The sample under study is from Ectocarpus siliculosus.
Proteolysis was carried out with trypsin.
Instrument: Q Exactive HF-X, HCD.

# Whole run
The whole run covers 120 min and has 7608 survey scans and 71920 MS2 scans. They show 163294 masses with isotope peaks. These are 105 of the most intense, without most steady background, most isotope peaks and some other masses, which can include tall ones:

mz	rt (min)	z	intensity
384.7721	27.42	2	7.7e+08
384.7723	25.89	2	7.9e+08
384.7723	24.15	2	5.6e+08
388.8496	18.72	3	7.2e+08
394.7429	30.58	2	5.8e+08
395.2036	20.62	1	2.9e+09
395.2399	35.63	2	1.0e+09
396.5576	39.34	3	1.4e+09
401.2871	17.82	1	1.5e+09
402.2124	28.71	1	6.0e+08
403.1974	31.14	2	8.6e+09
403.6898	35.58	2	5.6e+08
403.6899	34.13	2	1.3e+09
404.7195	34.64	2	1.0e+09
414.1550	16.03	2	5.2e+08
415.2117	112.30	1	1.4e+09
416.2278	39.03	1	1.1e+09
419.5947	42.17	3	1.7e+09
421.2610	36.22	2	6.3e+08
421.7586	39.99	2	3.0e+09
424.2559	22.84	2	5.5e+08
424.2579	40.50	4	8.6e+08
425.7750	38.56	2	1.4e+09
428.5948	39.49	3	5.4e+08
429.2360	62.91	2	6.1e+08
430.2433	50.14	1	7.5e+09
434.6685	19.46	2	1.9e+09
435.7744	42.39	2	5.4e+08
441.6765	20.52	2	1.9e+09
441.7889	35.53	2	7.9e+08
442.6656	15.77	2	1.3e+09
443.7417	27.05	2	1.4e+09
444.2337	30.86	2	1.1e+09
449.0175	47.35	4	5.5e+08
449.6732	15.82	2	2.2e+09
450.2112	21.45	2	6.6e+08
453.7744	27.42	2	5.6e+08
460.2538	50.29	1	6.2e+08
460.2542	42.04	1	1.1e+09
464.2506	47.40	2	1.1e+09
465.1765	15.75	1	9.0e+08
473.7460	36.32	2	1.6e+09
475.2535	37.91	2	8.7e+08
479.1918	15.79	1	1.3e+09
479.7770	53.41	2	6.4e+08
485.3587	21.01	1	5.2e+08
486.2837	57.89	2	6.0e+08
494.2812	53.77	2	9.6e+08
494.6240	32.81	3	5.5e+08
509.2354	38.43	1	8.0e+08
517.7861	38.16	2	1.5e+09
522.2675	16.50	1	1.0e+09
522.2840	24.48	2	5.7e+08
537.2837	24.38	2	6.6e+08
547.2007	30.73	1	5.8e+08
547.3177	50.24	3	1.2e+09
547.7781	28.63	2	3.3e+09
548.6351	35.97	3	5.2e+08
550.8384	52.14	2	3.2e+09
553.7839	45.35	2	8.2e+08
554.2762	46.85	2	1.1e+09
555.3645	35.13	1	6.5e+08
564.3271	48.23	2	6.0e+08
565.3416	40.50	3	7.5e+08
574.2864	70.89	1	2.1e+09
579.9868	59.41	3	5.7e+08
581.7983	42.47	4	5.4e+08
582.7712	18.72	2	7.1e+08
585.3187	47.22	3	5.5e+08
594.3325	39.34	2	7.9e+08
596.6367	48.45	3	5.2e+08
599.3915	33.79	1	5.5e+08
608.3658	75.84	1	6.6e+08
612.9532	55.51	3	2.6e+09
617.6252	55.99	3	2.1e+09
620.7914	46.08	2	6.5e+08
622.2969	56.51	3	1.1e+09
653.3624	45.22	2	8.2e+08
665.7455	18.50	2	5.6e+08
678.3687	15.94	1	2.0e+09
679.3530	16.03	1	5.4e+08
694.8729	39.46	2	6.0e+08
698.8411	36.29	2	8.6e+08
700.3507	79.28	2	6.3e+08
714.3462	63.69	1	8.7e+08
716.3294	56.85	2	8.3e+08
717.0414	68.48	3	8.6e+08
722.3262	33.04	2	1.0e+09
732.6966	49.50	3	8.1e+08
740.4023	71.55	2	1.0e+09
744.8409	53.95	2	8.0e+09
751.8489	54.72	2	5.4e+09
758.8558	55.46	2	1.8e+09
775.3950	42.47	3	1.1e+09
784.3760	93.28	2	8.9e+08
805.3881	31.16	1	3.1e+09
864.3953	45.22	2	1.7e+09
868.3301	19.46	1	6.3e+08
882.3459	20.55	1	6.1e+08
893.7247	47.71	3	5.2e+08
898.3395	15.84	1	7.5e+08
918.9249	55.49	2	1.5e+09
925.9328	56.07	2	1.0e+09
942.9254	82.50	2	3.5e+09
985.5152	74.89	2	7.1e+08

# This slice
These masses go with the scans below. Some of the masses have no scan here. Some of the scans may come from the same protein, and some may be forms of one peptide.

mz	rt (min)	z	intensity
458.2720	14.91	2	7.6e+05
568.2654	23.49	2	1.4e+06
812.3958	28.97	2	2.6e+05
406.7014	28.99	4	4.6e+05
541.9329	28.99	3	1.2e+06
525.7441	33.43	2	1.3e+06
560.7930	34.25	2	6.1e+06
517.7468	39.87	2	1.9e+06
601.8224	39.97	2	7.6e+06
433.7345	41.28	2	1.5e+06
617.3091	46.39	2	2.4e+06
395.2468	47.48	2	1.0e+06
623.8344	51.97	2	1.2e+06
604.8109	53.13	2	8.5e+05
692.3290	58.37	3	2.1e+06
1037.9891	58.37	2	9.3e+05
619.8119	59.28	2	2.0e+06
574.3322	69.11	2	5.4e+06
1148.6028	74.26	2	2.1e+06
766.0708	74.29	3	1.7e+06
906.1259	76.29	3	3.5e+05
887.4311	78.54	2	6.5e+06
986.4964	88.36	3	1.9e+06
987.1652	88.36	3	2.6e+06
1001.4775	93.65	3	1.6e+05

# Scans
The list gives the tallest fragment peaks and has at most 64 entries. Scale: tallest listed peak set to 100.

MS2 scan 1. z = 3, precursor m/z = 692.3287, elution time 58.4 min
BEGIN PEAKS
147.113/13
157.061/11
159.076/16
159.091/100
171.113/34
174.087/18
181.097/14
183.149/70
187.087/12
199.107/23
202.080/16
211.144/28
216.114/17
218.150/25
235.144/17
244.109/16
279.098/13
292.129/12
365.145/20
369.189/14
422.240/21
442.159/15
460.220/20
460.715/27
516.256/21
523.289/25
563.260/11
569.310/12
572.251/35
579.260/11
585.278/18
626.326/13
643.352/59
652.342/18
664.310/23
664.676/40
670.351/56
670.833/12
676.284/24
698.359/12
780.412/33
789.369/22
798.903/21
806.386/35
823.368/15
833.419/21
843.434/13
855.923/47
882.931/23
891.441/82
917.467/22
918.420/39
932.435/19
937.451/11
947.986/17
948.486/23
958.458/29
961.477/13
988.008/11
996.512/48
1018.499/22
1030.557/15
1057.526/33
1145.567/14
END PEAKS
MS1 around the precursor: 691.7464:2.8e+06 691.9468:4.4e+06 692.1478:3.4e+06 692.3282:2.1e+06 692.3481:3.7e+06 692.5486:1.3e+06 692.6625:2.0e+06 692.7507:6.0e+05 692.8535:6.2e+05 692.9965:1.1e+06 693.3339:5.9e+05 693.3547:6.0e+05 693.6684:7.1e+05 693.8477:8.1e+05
Best candidate: NSYVYDYIVDQEGRPEK
Estimated probability: 90%
Labelled peaks:
y1: 147.11
a2: 174.09
b2: 202.08
b3: 365.15
y13++: 806.39
y7: 843.43
y14++: 855.92
y15++: 937.45
y8: 958.46
y9: 1057.53
Likely also present: TPPAGVFYQGWSATPIANGSLGHDIHHPRGDAK (5+, m/z 691.75): b2 199.11, y2 218.15, b6 523.29, y6 643.35, b7 670.35, y7 780.41, b8 833.42, y8 917.47, b9 961.48, b10 1018.50, y9 1030.56

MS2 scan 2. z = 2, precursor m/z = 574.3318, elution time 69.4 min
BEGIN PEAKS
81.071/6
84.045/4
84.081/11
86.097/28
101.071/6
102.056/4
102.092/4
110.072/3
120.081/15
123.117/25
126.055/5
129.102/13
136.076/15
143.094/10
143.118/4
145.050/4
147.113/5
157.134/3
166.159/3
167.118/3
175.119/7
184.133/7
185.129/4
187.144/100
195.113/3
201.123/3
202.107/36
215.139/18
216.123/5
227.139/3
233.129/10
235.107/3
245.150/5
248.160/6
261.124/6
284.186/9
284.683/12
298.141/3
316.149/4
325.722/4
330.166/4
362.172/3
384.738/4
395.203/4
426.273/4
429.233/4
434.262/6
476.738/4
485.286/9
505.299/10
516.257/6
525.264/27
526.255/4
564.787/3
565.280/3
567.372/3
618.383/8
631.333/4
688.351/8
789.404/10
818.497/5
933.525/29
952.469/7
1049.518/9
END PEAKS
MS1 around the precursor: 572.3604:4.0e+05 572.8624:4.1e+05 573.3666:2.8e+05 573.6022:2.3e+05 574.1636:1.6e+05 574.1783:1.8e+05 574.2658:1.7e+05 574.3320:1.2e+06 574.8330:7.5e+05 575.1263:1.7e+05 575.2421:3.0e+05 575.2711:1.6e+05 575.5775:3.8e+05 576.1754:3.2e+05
Best candidate: TIDSLIASVTK
Estimated probability: 99%
Labelled peaks:
Imm-K-NH3: 84.08
Imm-L/I: 86.10
y1-H2O: 129.10
y1: 147.11
a2: 187.14
b2: 215.14
y2: 248.16
int IDS-H2O: 298.14
int IDS: 316.15
b3: 330.17
int IDSL: 429.23
y4: 434.26
y5: 505.30
y6: 618.38
y8: 818.50
y9: 933.53

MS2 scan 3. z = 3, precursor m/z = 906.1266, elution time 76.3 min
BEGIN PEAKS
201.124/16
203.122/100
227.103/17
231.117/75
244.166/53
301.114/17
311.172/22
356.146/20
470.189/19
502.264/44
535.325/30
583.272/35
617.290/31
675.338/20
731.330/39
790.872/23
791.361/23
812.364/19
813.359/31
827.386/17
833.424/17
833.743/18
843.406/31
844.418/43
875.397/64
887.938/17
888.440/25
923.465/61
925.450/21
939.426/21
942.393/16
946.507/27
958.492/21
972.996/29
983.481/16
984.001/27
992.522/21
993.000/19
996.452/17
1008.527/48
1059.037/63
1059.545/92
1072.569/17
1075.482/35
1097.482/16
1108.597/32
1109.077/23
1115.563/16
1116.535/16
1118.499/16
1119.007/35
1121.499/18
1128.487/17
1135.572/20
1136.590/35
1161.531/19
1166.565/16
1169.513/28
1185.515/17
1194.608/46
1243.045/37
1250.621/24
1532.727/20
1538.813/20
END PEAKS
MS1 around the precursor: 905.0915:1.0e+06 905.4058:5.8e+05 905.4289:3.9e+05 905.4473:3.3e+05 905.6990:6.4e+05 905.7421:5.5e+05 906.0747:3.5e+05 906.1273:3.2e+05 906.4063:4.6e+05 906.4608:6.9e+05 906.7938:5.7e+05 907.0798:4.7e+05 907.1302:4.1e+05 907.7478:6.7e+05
Best candidate: LSQGDVTAVAELSEEQLTAVRDQEK
Estimated probability: 90%
Labelled peaks:
b2: 201.12
int QGD: 301.11
b3-H2O: 311.17
b6-NH3: 583.27
y5: 675.34
y15++: 887.94
y15++ 13C: 888.44
y16++: 923.47
b10-NH3: 925.45
y8: 946.51
y17++: 973.00
y18++: 1008.53
y19++: 1059.04
y19++ 13C: 1059.55
y22++: 1194.61
y13: 1532.73

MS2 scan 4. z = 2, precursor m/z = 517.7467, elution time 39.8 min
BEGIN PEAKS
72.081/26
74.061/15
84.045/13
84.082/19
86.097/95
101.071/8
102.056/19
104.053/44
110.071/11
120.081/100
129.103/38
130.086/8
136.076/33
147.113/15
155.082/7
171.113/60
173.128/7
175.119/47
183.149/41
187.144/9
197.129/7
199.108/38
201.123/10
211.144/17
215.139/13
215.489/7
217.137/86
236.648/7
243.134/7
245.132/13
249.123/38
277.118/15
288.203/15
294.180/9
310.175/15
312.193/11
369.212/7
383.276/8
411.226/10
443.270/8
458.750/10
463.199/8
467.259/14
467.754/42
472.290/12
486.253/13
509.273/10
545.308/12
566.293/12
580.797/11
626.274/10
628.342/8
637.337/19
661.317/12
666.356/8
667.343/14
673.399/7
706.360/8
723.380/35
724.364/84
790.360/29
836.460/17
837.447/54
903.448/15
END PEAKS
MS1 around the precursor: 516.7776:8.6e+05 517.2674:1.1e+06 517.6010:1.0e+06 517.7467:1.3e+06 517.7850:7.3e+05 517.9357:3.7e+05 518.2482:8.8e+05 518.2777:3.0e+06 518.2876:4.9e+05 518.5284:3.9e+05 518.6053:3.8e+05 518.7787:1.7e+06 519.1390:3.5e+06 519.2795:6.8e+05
Best candidate: MLESYTYK
Estimated probability: 99%
Labelled peaks:
Imm-T: 74.06
Imm-E-H2O: 84.05
Imm-K-NH3: 84.08
Imm-L/I: 86.10
Imm-E: 102.06
Imm-M: 104.05
y1-H2O: 129.10
y1-NH3: 130.09
Imm-Y: 136.08
y1: 147.11
a2: 217.14
b2: 245.13
y2: 310.18
y3: 411.23
y5: 661.32
y6: 790.36
y7: 903.45
Likely also present: TPLGTVYQR (2+, m/z 517.79): y1 175.12, b2 199.11, b3 312.19, b4 369.21, y5 666.36, y6 723.38, y7 836.46

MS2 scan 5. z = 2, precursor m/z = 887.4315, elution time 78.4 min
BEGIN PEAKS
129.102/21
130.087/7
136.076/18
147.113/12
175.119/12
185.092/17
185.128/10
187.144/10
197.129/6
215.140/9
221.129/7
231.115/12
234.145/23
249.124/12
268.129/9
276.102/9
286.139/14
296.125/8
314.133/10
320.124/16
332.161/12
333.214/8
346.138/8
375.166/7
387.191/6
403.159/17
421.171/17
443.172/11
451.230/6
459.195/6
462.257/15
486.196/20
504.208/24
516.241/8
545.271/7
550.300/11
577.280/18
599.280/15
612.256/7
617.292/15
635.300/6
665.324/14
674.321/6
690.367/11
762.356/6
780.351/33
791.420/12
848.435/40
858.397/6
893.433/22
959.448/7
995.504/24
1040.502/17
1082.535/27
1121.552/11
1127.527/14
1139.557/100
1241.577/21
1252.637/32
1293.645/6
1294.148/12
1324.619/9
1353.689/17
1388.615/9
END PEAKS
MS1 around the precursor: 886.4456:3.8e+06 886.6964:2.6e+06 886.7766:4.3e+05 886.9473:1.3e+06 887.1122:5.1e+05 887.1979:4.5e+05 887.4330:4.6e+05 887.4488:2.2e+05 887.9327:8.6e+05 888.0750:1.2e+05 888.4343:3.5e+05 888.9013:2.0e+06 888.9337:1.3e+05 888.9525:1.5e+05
Best candidate: GDFTTLGSFGTLDEVSK
Estimated probability: 99%
Labelled peaks:
y1-H2O: 129.10
y1-NH3: 130.09
y1: 147.11
int TL-CO: 187.14
int TL-H2O: 197.13
int TL: 215.14
int FT-CO: 221.13
int FT-H2O: 231.12
y2: 234.15
int FT: 249.12
b3: 320.12
y3: 333.21
b4-H2O: 403.16
b4: 421.17
y4: 462.26
b5-H2O: 504.21
y5: 577.28
b6-H2O: 617.29
b6: 635.30
y6: 690.37
y7: 791.42
y8: 848.44
y9: 995.50
y10: 1082.54
y11-H2O: 1121.55
y11: 1139.56
y12: 1252.64
y13: 1353.69

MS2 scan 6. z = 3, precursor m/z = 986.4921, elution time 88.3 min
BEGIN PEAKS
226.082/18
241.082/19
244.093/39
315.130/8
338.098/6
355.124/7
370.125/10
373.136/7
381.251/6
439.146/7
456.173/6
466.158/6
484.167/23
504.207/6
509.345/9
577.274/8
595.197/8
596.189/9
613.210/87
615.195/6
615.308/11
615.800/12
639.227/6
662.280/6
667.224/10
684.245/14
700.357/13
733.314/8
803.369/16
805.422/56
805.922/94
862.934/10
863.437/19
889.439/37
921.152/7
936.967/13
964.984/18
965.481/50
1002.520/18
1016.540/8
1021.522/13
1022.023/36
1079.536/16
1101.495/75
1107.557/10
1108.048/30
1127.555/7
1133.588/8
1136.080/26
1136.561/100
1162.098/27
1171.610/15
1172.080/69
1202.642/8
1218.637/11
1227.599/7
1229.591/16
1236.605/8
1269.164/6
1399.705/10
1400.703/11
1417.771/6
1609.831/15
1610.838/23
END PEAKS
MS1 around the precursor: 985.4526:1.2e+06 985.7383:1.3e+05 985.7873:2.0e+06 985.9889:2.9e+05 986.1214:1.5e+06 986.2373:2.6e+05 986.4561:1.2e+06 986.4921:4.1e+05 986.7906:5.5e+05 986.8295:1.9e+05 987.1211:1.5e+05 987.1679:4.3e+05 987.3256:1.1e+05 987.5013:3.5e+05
Best candidate: GDFTTLGSFGTLDEVSKTVLPEASGVSSR
Estimated probability: 90%
Labelled peaks:
b5-H2O: 504.21
y9: 889.44
y10: 1002.52
y20++: 1016.54
y22++: 1133.59
y23++: 1162.10
y12: 1202.64
y24++: 1218.64
y25++: 1269.16
y14: 1417.77

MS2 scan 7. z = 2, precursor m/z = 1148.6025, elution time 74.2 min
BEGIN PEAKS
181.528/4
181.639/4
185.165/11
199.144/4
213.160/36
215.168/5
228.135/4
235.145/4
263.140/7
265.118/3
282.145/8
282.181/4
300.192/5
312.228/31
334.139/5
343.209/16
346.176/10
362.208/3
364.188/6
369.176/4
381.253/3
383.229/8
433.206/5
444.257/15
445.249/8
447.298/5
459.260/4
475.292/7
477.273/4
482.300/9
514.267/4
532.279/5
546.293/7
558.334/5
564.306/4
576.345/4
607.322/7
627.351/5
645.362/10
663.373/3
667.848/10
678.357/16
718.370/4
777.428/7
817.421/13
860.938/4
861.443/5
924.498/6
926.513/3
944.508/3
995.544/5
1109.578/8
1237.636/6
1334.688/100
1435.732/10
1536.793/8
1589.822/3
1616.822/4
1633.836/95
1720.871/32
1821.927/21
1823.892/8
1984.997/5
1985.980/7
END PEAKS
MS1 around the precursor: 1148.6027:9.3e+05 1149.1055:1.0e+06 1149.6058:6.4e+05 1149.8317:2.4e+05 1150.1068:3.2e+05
Best candidate: IVVYTSPTTPGANAFVAYTPAR
Estimated probability: 99%
Labelled peaks:
a2: 185.17
int VV: 199.14
b2: 213.16
int VY-CO: 235.15
int VY: 263.14
int YT: 265.12
b3: 312.23
y3: 343.21
int VYT-H2O: 346.18
int VVY: 362.21
int VYT: 364.19
int AYTP: 433.21
y4: 444.26
a4: 447.30
b4: 475.29
b5-H2O: 558.33
b5: 576.35
y5: 607.32
b6-H2O: 645.36
b6: 663.37
y13++: 667.85
y6: 678.36
y14++: 718.37
y7: 777.43
y16++: 817.42
y17++: 860.94
y17++ 13C: 861.44
y8: 924.50
b9-H2O: 944.51
y10: 1109.58
y12: 1237.64
y13: 1334.69
y14: 1435.73
y15: 1536.79
y16-NH3: 1616.82
y16: 1633.84
y17: 1720.87
y18: 1821.93
y19: 1985.00

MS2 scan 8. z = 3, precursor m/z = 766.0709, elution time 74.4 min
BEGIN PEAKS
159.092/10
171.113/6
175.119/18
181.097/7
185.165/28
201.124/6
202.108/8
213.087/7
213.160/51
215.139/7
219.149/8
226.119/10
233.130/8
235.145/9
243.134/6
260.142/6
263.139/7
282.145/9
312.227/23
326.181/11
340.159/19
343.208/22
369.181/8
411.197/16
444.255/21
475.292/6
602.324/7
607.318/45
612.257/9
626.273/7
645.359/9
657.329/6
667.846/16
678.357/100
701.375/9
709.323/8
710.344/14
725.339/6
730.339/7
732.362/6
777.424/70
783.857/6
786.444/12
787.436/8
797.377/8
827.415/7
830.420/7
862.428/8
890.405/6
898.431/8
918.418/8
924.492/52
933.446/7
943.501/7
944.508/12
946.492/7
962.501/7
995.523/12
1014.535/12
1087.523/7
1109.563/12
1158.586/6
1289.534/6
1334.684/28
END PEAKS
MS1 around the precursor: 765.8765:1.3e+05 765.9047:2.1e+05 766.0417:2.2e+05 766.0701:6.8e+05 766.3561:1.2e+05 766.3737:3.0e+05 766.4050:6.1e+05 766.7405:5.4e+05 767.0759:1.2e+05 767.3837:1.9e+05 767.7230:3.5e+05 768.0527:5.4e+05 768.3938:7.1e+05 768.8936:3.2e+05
The same neutral mass as scan 7, in a different charge state and at about the same time. The peaks in common include that scan's y4, y5, y6, y7, y8, y10, y13 and y13++.
Best candidate: IVVYTSPTTPGANAFVAYTPAR
Estimated probability: 99%
Labelled peaks:
int VA: 171.11
y1: 175.12
a2: 185.17
b2: 213.16
int PGA: 226.12
int VY-CO: 235.15
int VY: 263.14
b3: 312.23
y3-NH3: 326.18
int PGAN: 340.16
y3: 343.21
int PGANA: 411.20
y4: 444.26
b4: 475.29
y5: 607.32
b6-H2O: 645.36
y13++: 667.85
y6: 678.36
y7: 777.42
y8: 924.49
b9-H2O: 944.51
y9: 995.52
y10: 1109.56
y13: 1334.68

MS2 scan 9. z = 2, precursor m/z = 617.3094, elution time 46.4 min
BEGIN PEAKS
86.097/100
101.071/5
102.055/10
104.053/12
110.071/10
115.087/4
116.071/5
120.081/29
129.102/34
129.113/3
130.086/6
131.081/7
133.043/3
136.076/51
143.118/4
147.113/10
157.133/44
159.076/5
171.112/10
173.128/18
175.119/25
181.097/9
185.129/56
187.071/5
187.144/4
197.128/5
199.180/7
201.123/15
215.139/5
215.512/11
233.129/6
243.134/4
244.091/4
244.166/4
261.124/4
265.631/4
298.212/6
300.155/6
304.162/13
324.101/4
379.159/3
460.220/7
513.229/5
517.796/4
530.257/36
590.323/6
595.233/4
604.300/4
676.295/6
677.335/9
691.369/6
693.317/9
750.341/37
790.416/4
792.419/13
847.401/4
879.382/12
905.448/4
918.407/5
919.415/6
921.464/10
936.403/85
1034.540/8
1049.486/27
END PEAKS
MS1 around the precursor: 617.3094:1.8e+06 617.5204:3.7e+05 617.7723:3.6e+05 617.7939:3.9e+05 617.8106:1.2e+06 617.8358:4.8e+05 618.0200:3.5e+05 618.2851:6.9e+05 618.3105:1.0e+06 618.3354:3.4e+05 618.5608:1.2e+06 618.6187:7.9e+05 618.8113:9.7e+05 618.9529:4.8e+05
Best candidate: ALIGEGYPEER
Estimated probability: 99%
Labelled peaks:
Imm-L/I: 86.10
Imm-E: 102.06
Imm-R: 129.11
Imm-Y: 136.08
int IG-CO: 143.12
a2: 157.13
int GE-CO: 159.08
int IG: 171.11
y1: 175.12
b2: 185.13
int GE: 187.07
int YP-CO: 233.13
int GEG: 244.09
int YP: 261.12
b3: 298.21
int IGE: 300.16
y2: 304.16
y4-NH3: 513.23
y4: 530.26
y5-NH3: 676.30
y5: 693.32
y6: 750.34
y7: 879.38
y8: 936.40
y9: 1049.49

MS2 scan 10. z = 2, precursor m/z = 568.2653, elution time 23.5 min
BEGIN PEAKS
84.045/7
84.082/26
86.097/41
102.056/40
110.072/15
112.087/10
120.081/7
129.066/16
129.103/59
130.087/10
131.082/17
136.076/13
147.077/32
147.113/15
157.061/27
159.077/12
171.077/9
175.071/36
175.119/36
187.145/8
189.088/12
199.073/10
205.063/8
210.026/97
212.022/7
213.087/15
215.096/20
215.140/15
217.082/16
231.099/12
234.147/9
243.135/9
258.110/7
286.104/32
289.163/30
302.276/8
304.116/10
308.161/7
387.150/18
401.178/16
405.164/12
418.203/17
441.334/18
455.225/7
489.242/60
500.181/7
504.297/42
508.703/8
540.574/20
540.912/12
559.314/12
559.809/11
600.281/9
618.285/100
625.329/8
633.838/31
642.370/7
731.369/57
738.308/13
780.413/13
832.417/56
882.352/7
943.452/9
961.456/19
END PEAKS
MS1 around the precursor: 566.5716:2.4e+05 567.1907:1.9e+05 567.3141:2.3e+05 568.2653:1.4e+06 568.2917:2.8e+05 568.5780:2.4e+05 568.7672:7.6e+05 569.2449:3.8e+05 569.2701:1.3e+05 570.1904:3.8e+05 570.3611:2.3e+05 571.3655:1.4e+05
Best candidate: SSETLEAENR
Estimated probability: 99%
Labelled peaks:
Imm-E-H2O: 84.05
Imm-L/I: 86.10
Imm-E: 102.06
Imm-R-NH3: 112.09
a2: 147.08
b2-H2O: 157.06
b2: 175.07
y1: 175.12
int TL-CO: 187.15
int SE-CO: 189.09
int SE-H2O: 199.07
int ET-H2O: 213.09
int TL: 215.14
int SE: 217.08
int ET: 231.10
int LE: 243.14
b3-H2O: 286.10
y2: 289.16
b3: 304.12
b4-H2O: 387.15
y3-NH3: 401.18
b4: 405.16
y3: 418.20
y4: 489.24
y5: 618.29
y6: 731.37
y7: 832.42
y8-H2O: 943.45
y8: 961.46

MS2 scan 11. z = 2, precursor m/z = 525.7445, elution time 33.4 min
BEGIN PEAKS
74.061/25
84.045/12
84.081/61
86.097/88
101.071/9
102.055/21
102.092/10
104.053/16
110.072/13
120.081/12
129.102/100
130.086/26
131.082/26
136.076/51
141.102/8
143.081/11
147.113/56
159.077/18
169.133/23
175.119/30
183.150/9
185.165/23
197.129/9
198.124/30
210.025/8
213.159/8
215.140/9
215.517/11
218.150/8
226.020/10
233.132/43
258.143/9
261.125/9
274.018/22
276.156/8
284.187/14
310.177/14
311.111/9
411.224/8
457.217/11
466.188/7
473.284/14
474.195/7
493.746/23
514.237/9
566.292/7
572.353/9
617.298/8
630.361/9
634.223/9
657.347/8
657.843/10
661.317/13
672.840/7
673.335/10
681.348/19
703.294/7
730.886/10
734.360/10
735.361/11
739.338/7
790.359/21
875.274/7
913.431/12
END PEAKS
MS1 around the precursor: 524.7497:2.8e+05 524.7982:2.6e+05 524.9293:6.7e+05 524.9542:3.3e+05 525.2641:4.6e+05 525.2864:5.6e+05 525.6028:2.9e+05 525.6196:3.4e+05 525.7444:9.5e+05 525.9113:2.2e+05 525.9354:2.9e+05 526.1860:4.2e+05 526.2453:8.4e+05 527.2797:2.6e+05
Against scan 4, this peptide measures about 16.00 Da heavier. Shared peaks include scan 4's y1, y2, y3, y5 and y6. Shifted by that mass: scan 4's b2 to 261.13.
Best candidate: M(+15.99)LESYTYK
Estimated probability: 99%
Labelled peaks:
Imm-T: 74.06
Imm-E-H2O: 84.05
Imm-K-NH3: 84.08
Imm-L/I: 86.10
Imm-E: 102.06
Imm-M: 104.05
y1-H2O: 129.10
y1-NH3: 130.09
Imm-Y: 136.08
y1: 147.11
b2-CH4SO: 197.13
a2: 233.13
b2: 261.13
y2: 310.18
y3: 411.22
precursor-CH4SO++: 493.75
y5: 661.32
y6: 790.36

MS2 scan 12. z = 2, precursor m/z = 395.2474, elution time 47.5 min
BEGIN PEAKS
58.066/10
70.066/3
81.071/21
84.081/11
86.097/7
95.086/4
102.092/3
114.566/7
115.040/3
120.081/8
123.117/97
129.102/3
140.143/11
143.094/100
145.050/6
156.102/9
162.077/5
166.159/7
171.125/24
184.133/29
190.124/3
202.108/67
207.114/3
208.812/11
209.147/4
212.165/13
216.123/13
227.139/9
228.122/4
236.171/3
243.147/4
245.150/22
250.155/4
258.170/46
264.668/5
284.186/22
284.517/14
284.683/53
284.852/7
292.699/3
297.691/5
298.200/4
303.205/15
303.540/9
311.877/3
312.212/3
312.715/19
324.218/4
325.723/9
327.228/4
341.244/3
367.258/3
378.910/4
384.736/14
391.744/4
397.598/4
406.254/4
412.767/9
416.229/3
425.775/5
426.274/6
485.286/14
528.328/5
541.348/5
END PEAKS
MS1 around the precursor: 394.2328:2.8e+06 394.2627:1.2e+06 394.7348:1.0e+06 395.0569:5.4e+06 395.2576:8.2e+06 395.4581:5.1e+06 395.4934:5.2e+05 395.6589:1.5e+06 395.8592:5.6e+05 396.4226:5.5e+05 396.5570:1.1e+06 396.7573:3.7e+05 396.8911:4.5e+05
Best candidate: FSPLVVK
Estimated probability: 60%
Next best: none of these (prob. 40%)
Labelled peaks:
Imm-P: 70.07
Imm-K-NH3: 84.08
Imm-L/I: 86.10
Imm-F: 120.08
y1-H2O: 129.10
a2: 207.11

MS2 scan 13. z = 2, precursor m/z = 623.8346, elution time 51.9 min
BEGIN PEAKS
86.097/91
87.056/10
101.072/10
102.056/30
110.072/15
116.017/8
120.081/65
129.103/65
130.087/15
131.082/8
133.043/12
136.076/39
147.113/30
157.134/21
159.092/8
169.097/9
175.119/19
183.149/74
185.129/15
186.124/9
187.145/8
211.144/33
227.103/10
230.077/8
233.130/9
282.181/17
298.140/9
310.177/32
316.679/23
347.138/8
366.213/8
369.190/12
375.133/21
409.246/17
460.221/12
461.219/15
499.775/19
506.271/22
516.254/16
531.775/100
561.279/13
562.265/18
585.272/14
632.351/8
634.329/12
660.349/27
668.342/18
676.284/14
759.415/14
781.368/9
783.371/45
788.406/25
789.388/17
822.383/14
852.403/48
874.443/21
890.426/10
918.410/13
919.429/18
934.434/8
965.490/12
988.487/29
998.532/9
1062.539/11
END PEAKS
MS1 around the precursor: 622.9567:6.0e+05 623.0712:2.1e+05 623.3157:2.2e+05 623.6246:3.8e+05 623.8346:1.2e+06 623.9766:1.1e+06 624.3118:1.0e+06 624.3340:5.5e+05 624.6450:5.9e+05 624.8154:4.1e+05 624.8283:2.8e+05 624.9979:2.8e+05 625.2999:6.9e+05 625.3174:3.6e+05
Best candidate: LAPIAM(+15.99)QPFSR
Estimated probability: 99%
Labelled peaks:
Imm-L/I: 86.10
Imm-Q: 101.07
Imm-F: 120.08
a2: 157.13
y1: 175.12
b2: 185.13
b3: 282.18
int AM(+15.99)Q: 347.14
int IAM(+15.99)Q: 460.22
y9-CH4SO++: 499.78
y4: 506.27
y9++: 531.78
y5: 634.33
y6: 781.37
y7-CH4SO: 788.41
y7: 852.40
y8: 965.49
y9: 1062.54

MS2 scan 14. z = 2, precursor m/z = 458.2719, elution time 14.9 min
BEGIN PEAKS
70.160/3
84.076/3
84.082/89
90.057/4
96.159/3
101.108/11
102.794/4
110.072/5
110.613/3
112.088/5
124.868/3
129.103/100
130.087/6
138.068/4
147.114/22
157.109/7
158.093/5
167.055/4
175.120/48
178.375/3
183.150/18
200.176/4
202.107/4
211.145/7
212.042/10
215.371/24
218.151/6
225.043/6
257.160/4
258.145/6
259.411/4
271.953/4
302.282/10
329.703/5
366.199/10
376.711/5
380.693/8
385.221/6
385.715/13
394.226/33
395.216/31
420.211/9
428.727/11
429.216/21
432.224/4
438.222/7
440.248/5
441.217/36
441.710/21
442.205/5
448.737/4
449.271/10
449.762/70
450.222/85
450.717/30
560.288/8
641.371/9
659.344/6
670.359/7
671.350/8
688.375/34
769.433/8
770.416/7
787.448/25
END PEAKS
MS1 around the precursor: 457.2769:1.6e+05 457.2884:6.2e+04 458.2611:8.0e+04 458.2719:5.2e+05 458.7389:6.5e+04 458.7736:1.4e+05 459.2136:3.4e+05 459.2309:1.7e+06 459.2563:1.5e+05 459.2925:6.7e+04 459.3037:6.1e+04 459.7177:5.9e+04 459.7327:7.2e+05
Best candidate: KQQQKQK
Estimated probability: 45%
Next best: none of these (prob. 55%)
Labelled peaks:
Imm-K-NH3: 84.08
a1: 101.11
y1-H2O: 129.10
y1-NH3: 130.09
y1: 147.11
b2: 257.16
y2-NH3: 258.15
b6-NH3++: 376.71
b3: 385.22
y6-NH3++: 385.72
y6++: 394.23
precursor-H2O++: 449.27
precursor-NH3++: 449.76
b5: 641.37
b6: 769.43
y6-NH3: 770.42
y6: 787.45

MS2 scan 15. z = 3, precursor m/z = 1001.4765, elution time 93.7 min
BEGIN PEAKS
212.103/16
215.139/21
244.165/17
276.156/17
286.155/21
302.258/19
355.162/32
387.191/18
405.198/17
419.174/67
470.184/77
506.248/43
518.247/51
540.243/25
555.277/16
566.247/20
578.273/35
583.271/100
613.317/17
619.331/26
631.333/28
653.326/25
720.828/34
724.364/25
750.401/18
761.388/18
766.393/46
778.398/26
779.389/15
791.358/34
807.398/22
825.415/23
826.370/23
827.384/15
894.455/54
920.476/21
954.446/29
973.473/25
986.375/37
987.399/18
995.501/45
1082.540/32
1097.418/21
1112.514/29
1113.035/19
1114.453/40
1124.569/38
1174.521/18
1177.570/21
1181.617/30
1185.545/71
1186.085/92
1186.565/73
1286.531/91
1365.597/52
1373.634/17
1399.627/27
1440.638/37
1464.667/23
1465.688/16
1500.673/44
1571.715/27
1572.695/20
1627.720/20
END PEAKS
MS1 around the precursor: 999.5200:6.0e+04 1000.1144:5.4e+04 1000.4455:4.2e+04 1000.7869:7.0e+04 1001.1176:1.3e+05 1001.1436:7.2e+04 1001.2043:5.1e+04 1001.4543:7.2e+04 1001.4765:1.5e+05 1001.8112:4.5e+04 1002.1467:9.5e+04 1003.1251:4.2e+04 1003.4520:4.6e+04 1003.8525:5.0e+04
Best candidate: TMWVLFPEQGQLATITAQC(+57.02)NESDYAK selected as M+1
Estimated probability: 90%
Labelled peaks:
int PEQ: 355.16
b3: 419.17
b4: 518.25
int PEQGQ: 540.24
y5-NH3: 566.25
y5: 583.27
b5-H2O: 613.32
b5: 631.33
int PEQGQL: 653.33
a6: 750.40
b6: 778.40
y7: 826.37
y8: 986.38
y9-NH3: 1097.42
y20++: 1112.51
y9: 1114.45
y11: 1286.53
y12: 1399.63
y13: 1500.67
y14: 1571.72

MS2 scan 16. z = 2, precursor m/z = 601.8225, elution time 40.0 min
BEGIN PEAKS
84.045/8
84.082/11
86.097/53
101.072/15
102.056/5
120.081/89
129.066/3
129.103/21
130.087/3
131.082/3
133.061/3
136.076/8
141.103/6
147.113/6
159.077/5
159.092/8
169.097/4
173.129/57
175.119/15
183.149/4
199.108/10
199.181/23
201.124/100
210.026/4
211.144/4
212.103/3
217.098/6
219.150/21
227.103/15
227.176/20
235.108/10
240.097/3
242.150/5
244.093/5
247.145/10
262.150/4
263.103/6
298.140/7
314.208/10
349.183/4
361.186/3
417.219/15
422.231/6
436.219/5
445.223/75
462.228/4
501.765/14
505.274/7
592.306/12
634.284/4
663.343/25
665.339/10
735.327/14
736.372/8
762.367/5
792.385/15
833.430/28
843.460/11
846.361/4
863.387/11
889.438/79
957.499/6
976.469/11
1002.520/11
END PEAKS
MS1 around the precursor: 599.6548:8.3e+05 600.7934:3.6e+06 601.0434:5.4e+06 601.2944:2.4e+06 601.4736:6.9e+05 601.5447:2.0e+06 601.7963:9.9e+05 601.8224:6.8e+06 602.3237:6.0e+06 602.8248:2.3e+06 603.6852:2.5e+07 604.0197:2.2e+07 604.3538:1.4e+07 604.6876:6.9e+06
Best candidate: TVLPEASGVSSR
Estimated probability: 99%
Labelled peaks:
Imm-E-H2O: 84.05
Imm-L/I: 86.10
Imm-E: 102.06
int AS-CO: 131.08
int AS: 159.08
a2: 173.13
y1: 175.12
int LP-CO: 183.15
int PE-CO: 199.11
b2: 201.12
int LP: 211.14
int PE: 227.10
y2: 262.15
int PEA: 298.14
b3: 314.21
y3: 349.18
y9-H2O++: 436.22
y9++: 445.22
y10++: 501.77
y5: 505.27
y6: 592.31
y7: 663.34
y8: 792.39
y9: 889.44
y10: 1002.52

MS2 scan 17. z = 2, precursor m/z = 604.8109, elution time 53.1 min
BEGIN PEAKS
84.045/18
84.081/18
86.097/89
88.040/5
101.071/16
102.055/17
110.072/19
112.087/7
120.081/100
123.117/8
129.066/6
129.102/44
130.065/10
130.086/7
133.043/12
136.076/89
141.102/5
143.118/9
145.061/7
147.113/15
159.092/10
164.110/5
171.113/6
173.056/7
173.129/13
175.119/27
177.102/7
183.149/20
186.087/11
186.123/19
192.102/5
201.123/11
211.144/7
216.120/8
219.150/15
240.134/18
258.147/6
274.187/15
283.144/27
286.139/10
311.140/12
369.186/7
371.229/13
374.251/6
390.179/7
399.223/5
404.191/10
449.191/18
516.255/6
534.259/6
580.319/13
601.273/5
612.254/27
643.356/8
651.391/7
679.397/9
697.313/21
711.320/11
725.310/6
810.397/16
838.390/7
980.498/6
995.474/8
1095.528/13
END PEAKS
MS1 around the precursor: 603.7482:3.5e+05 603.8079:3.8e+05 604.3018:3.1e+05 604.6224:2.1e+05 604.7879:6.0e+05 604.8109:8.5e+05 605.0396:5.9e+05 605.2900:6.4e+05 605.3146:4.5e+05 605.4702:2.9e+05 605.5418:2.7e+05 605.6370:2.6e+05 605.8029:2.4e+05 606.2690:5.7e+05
Best candidate: unassigned

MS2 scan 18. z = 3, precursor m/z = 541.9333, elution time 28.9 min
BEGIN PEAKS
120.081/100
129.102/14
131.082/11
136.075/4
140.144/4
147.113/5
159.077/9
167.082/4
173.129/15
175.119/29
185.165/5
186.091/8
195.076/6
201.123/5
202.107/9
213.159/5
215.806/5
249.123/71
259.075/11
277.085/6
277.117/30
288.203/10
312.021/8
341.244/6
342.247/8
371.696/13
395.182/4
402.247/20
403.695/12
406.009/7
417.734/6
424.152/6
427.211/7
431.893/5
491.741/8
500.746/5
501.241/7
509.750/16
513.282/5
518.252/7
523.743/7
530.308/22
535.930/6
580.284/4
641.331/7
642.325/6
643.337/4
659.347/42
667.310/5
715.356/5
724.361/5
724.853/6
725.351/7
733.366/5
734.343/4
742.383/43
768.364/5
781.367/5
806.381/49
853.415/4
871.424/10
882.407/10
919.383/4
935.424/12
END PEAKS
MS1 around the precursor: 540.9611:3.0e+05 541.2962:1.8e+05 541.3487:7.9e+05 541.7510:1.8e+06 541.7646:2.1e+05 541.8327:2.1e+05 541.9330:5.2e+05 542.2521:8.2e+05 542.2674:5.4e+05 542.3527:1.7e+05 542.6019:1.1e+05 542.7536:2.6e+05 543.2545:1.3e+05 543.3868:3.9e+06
Best candidate: ASGDSTRDELFGGRR
Estimated probability: 90%
Labelled peaks:
Imm-F: 120.08
a2: 131.08
b2: 159.08
y1: 175.12
y7++: 417.73
y14+++: 518.25
precursor-H2O+++: 535.93
y13-H2O++: 724.36
y13-NH3++: 724.85
b14++: 725.35
y13++: 733.37
y14-NH3++: 768.36
b9: 919.38
Likely also present: FEM(+15.99)EQNLR (2+, m/z 541.75): b2 277.12, y2 288.20, y3 402.25, y4 530.31, y5 659.35, y6 806.38, y7 935.42

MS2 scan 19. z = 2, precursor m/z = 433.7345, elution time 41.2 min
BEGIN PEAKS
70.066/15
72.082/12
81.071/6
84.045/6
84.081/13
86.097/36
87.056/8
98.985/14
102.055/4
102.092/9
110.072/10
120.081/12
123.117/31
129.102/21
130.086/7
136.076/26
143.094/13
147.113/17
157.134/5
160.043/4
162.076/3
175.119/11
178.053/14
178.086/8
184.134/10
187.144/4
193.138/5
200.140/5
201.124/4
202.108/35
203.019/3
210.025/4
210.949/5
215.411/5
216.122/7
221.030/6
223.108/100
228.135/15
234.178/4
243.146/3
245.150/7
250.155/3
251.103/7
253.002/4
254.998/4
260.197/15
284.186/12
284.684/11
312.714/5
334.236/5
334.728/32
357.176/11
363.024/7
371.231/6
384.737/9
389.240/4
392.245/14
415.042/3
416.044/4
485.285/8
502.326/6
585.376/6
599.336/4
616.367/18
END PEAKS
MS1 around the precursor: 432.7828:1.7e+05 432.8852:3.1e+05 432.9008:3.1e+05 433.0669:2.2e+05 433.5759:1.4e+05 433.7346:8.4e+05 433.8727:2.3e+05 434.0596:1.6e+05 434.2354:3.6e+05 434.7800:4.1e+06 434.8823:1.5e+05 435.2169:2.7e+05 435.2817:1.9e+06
Best candidate: SYNLEIK
Estimated probability: 99%
Labelled peaks:
Imm-E-H2O: 84.05
Imm-K-NH3: 84.08
Imm-L/I: 86.10
Imm-N: 87.06
Imm-E: 102.06
y1-H2O: 129.10
y1-NH3: 130.09
Imm-Y: 136.08
y1: 147.11
a2: 223.11
b2: 251.10
y2: 260.20
int NLE: 357.18
y3-H2O: 371.23
y3: 389.24
y4: 502.33
y5-NH3: 599.34
y5: 616.37

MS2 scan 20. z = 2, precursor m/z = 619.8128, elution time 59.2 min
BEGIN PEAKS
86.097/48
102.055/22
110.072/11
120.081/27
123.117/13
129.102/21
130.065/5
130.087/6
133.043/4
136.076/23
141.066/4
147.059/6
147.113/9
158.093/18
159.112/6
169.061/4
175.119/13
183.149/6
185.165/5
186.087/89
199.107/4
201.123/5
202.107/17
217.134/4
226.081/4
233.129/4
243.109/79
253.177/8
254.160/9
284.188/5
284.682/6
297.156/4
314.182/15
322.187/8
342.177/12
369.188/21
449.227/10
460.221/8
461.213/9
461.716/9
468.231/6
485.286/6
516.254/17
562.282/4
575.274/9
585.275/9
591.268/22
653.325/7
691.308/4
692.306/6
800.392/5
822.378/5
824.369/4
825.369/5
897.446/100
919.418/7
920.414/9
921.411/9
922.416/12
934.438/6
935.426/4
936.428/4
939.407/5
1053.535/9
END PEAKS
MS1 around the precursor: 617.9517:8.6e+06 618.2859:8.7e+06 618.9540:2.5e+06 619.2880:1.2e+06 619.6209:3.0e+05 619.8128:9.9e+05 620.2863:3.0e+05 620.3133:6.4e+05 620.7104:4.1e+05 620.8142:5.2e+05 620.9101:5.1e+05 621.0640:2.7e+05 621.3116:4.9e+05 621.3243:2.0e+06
Best candidate: NAGVPFTTEFR
Estimated probability: 99%
Labelled peaks:
Imm-E: 102.06
Imm-F: 120.08
a2: 158.09
b2-NH3: 169.06
y1: 175.12
b2: 186.09
b3-NH3: 226.08
b3: 243.11
a4: 314.18
y2: 322.19
b4: 342.18
y7++: 449.23
y5: 653.33
y6: 800.39
y7: 897.45
y9: 1053.54

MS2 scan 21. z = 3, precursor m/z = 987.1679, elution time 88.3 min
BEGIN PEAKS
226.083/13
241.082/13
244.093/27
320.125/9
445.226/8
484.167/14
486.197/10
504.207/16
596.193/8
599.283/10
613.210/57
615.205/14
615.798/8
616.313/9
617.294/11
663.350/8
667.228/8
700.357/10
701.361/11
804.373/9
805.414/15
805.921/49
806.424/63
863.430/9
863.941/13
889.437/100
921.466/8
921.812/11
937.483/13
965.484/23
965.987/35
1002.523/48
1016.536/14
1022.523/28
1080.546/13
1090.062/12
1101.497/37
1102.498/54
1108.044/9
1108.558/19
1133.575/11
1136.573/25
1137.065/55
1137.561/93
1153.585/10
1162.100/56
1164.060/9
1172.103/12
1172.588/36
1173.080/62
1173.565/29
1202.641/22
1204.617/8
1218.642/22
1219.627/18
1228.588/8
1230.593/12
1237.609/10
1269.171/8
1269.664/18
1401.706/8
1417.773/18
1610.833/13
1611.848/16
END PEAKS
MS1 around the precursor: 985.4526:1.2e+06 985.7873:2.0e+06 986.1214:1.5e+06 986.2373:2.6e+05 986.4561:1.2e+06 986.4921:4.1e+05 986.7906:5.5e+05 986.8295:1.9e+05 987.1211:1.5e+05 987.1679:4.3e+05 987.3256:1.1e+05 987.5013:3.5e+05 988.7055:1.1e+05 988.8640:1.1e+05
Best candidate: GDFTTLGSFGTLDEVSKTVLPEASGVSSR selected as M+2
Estimated probability: 90%
Labelled peaks:
b3: 320.13
y9++: 445.23
b5-H2O: 504.21
b6-H2O: 617.29
y7: 663.35
y9: 889.44
y18++: 937.48
y10: 1002.52
y20++: 1016.54
y21++: 1090.06
y22++: 1133.58
y23-NH3++: 1153.59
y23++: 1162.10
y12: 1202.64
y24++: 1218.64
y25++: 1269.17
y25++ 13C: 1269.66
y14: 1417.77

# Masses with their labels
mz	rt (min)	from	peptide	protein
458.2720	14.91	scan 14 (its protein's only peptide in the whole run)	KQQQKQK (only a guess)	Chromatin assembly factor 1 subunit A dimerization domain-containing protein (D7G3C4), if the peptide is right (rests on one peptide)
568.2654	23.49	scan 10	SSETLEAENR	Uncharacterized protein (D7FGR8)
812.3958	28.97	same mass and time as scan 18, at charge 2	ASGDSTRDELFGGRR	SNR3
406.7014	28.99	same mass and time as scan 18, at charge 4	ASGDSTRDELFGGRR	SNR3
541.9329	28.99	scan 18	ASGDSTRDELFGGRR	SNR3
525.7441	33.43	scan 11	M(+15.99)LESYTYK	PsbP C-terminal domain-containing protein (D7FSF3)
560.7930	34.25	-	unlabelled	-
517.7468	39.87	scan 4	MLESYTYK	PsbP C-terminal domain-containing protein (D7FSF3)
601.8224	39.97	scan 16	TVLPEASGVSSR	PsbP C-terminal domain-containing protein (D7FSF3)
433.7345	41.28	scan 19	SYNLEIK	SNR3
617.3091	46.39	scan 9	ALIGEGYPEER	Uncharacterized protein (D7FGR8)
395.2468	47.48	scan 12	FSPLVVK (uncertain)	Uncharacterized protein (D8LTY0), if the peptide is right
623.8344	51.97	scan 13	LAPIAM(+15.99)QPFSR	Uncharacterized protein (D8LTY0)
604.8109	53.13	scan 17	unlabelled	-
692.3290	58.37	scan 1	NSYVYDYIVDQEGRPEK	PsbP C-terminal domain-containing protein (D7FSF3)
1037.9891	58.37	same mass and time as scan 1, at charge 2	NSYVYDYIVDQEGRPEK	PsbP C-terminal domain-containing protein (D7FSF3)
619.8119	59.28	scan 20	NAGVPFTTEFR	Uncharacterized protein (D7FGR8)
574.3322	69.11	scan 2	TIDSLIASVTK	PsbP C-terminal domain-containing protein (D7FSF3)
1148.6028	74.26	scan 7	IVVYTSPTTPGANAFVAYTPAR	PsbP C-terminal domain-containing protein (D7FSF3)
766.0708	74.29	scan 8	IVVYTSPTTPGANAFVAYTPAR	PsbP C-terminal domain-containing protein (D7FSF3)
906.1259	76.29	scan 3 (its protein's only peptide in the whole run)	LSQGDVTAVAELSEEQLTAVRDQEK	DUF4442 domain-containing protein (D7FSZ6) (rests on one peptide)
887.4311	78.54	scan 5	GDFTTLGSFGTLDEVSK	PsbP C-terminal domain-containing protein (D7FSF3)
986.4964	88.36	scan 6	GDFTTLGSFGTLDEVSKTVLPEASGVSSR	PsbP C-terminal domain-containing protein (D7FSF3)
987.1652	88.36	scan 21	GDFTTLGSFGTLDEVSKTVLPEASGVSSR selected as M+2	PsbP C-terminal domain-containing protein (D7FSF3)
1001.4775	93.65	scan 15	TMWVLFPEQGQLATITAQC(+57.02)NESDYAK selected as M+1	PsbP C-terminal domain-containing protein (D7FSF3)

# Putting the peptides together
- Scans 1, 2, 4, 5, 6, 7, 8, 11, 15, 16 and 21: 8 peptides of PsbP C-terminal domain-containing protein (Esi_0233_0001, D7FSF3). These scans cover residues 110-185, 189-214 and 218-228 of its 230 residues.
- Scans 9, 10 and 20: 3 peptides of Uncharacterized protein (Esi_0101_0046, D7FGR8). These scans cover residues 193-203, 219-229 and 241-250 of its 265 residues.
- Scans 18 and 19: 2 peptides of Soluble NSF Attachment Protein (SNAP) Receptor (SNARE) (SNR3, D8LJ17). These scans cover residues 55-61 and 95-109 of its 241 residues.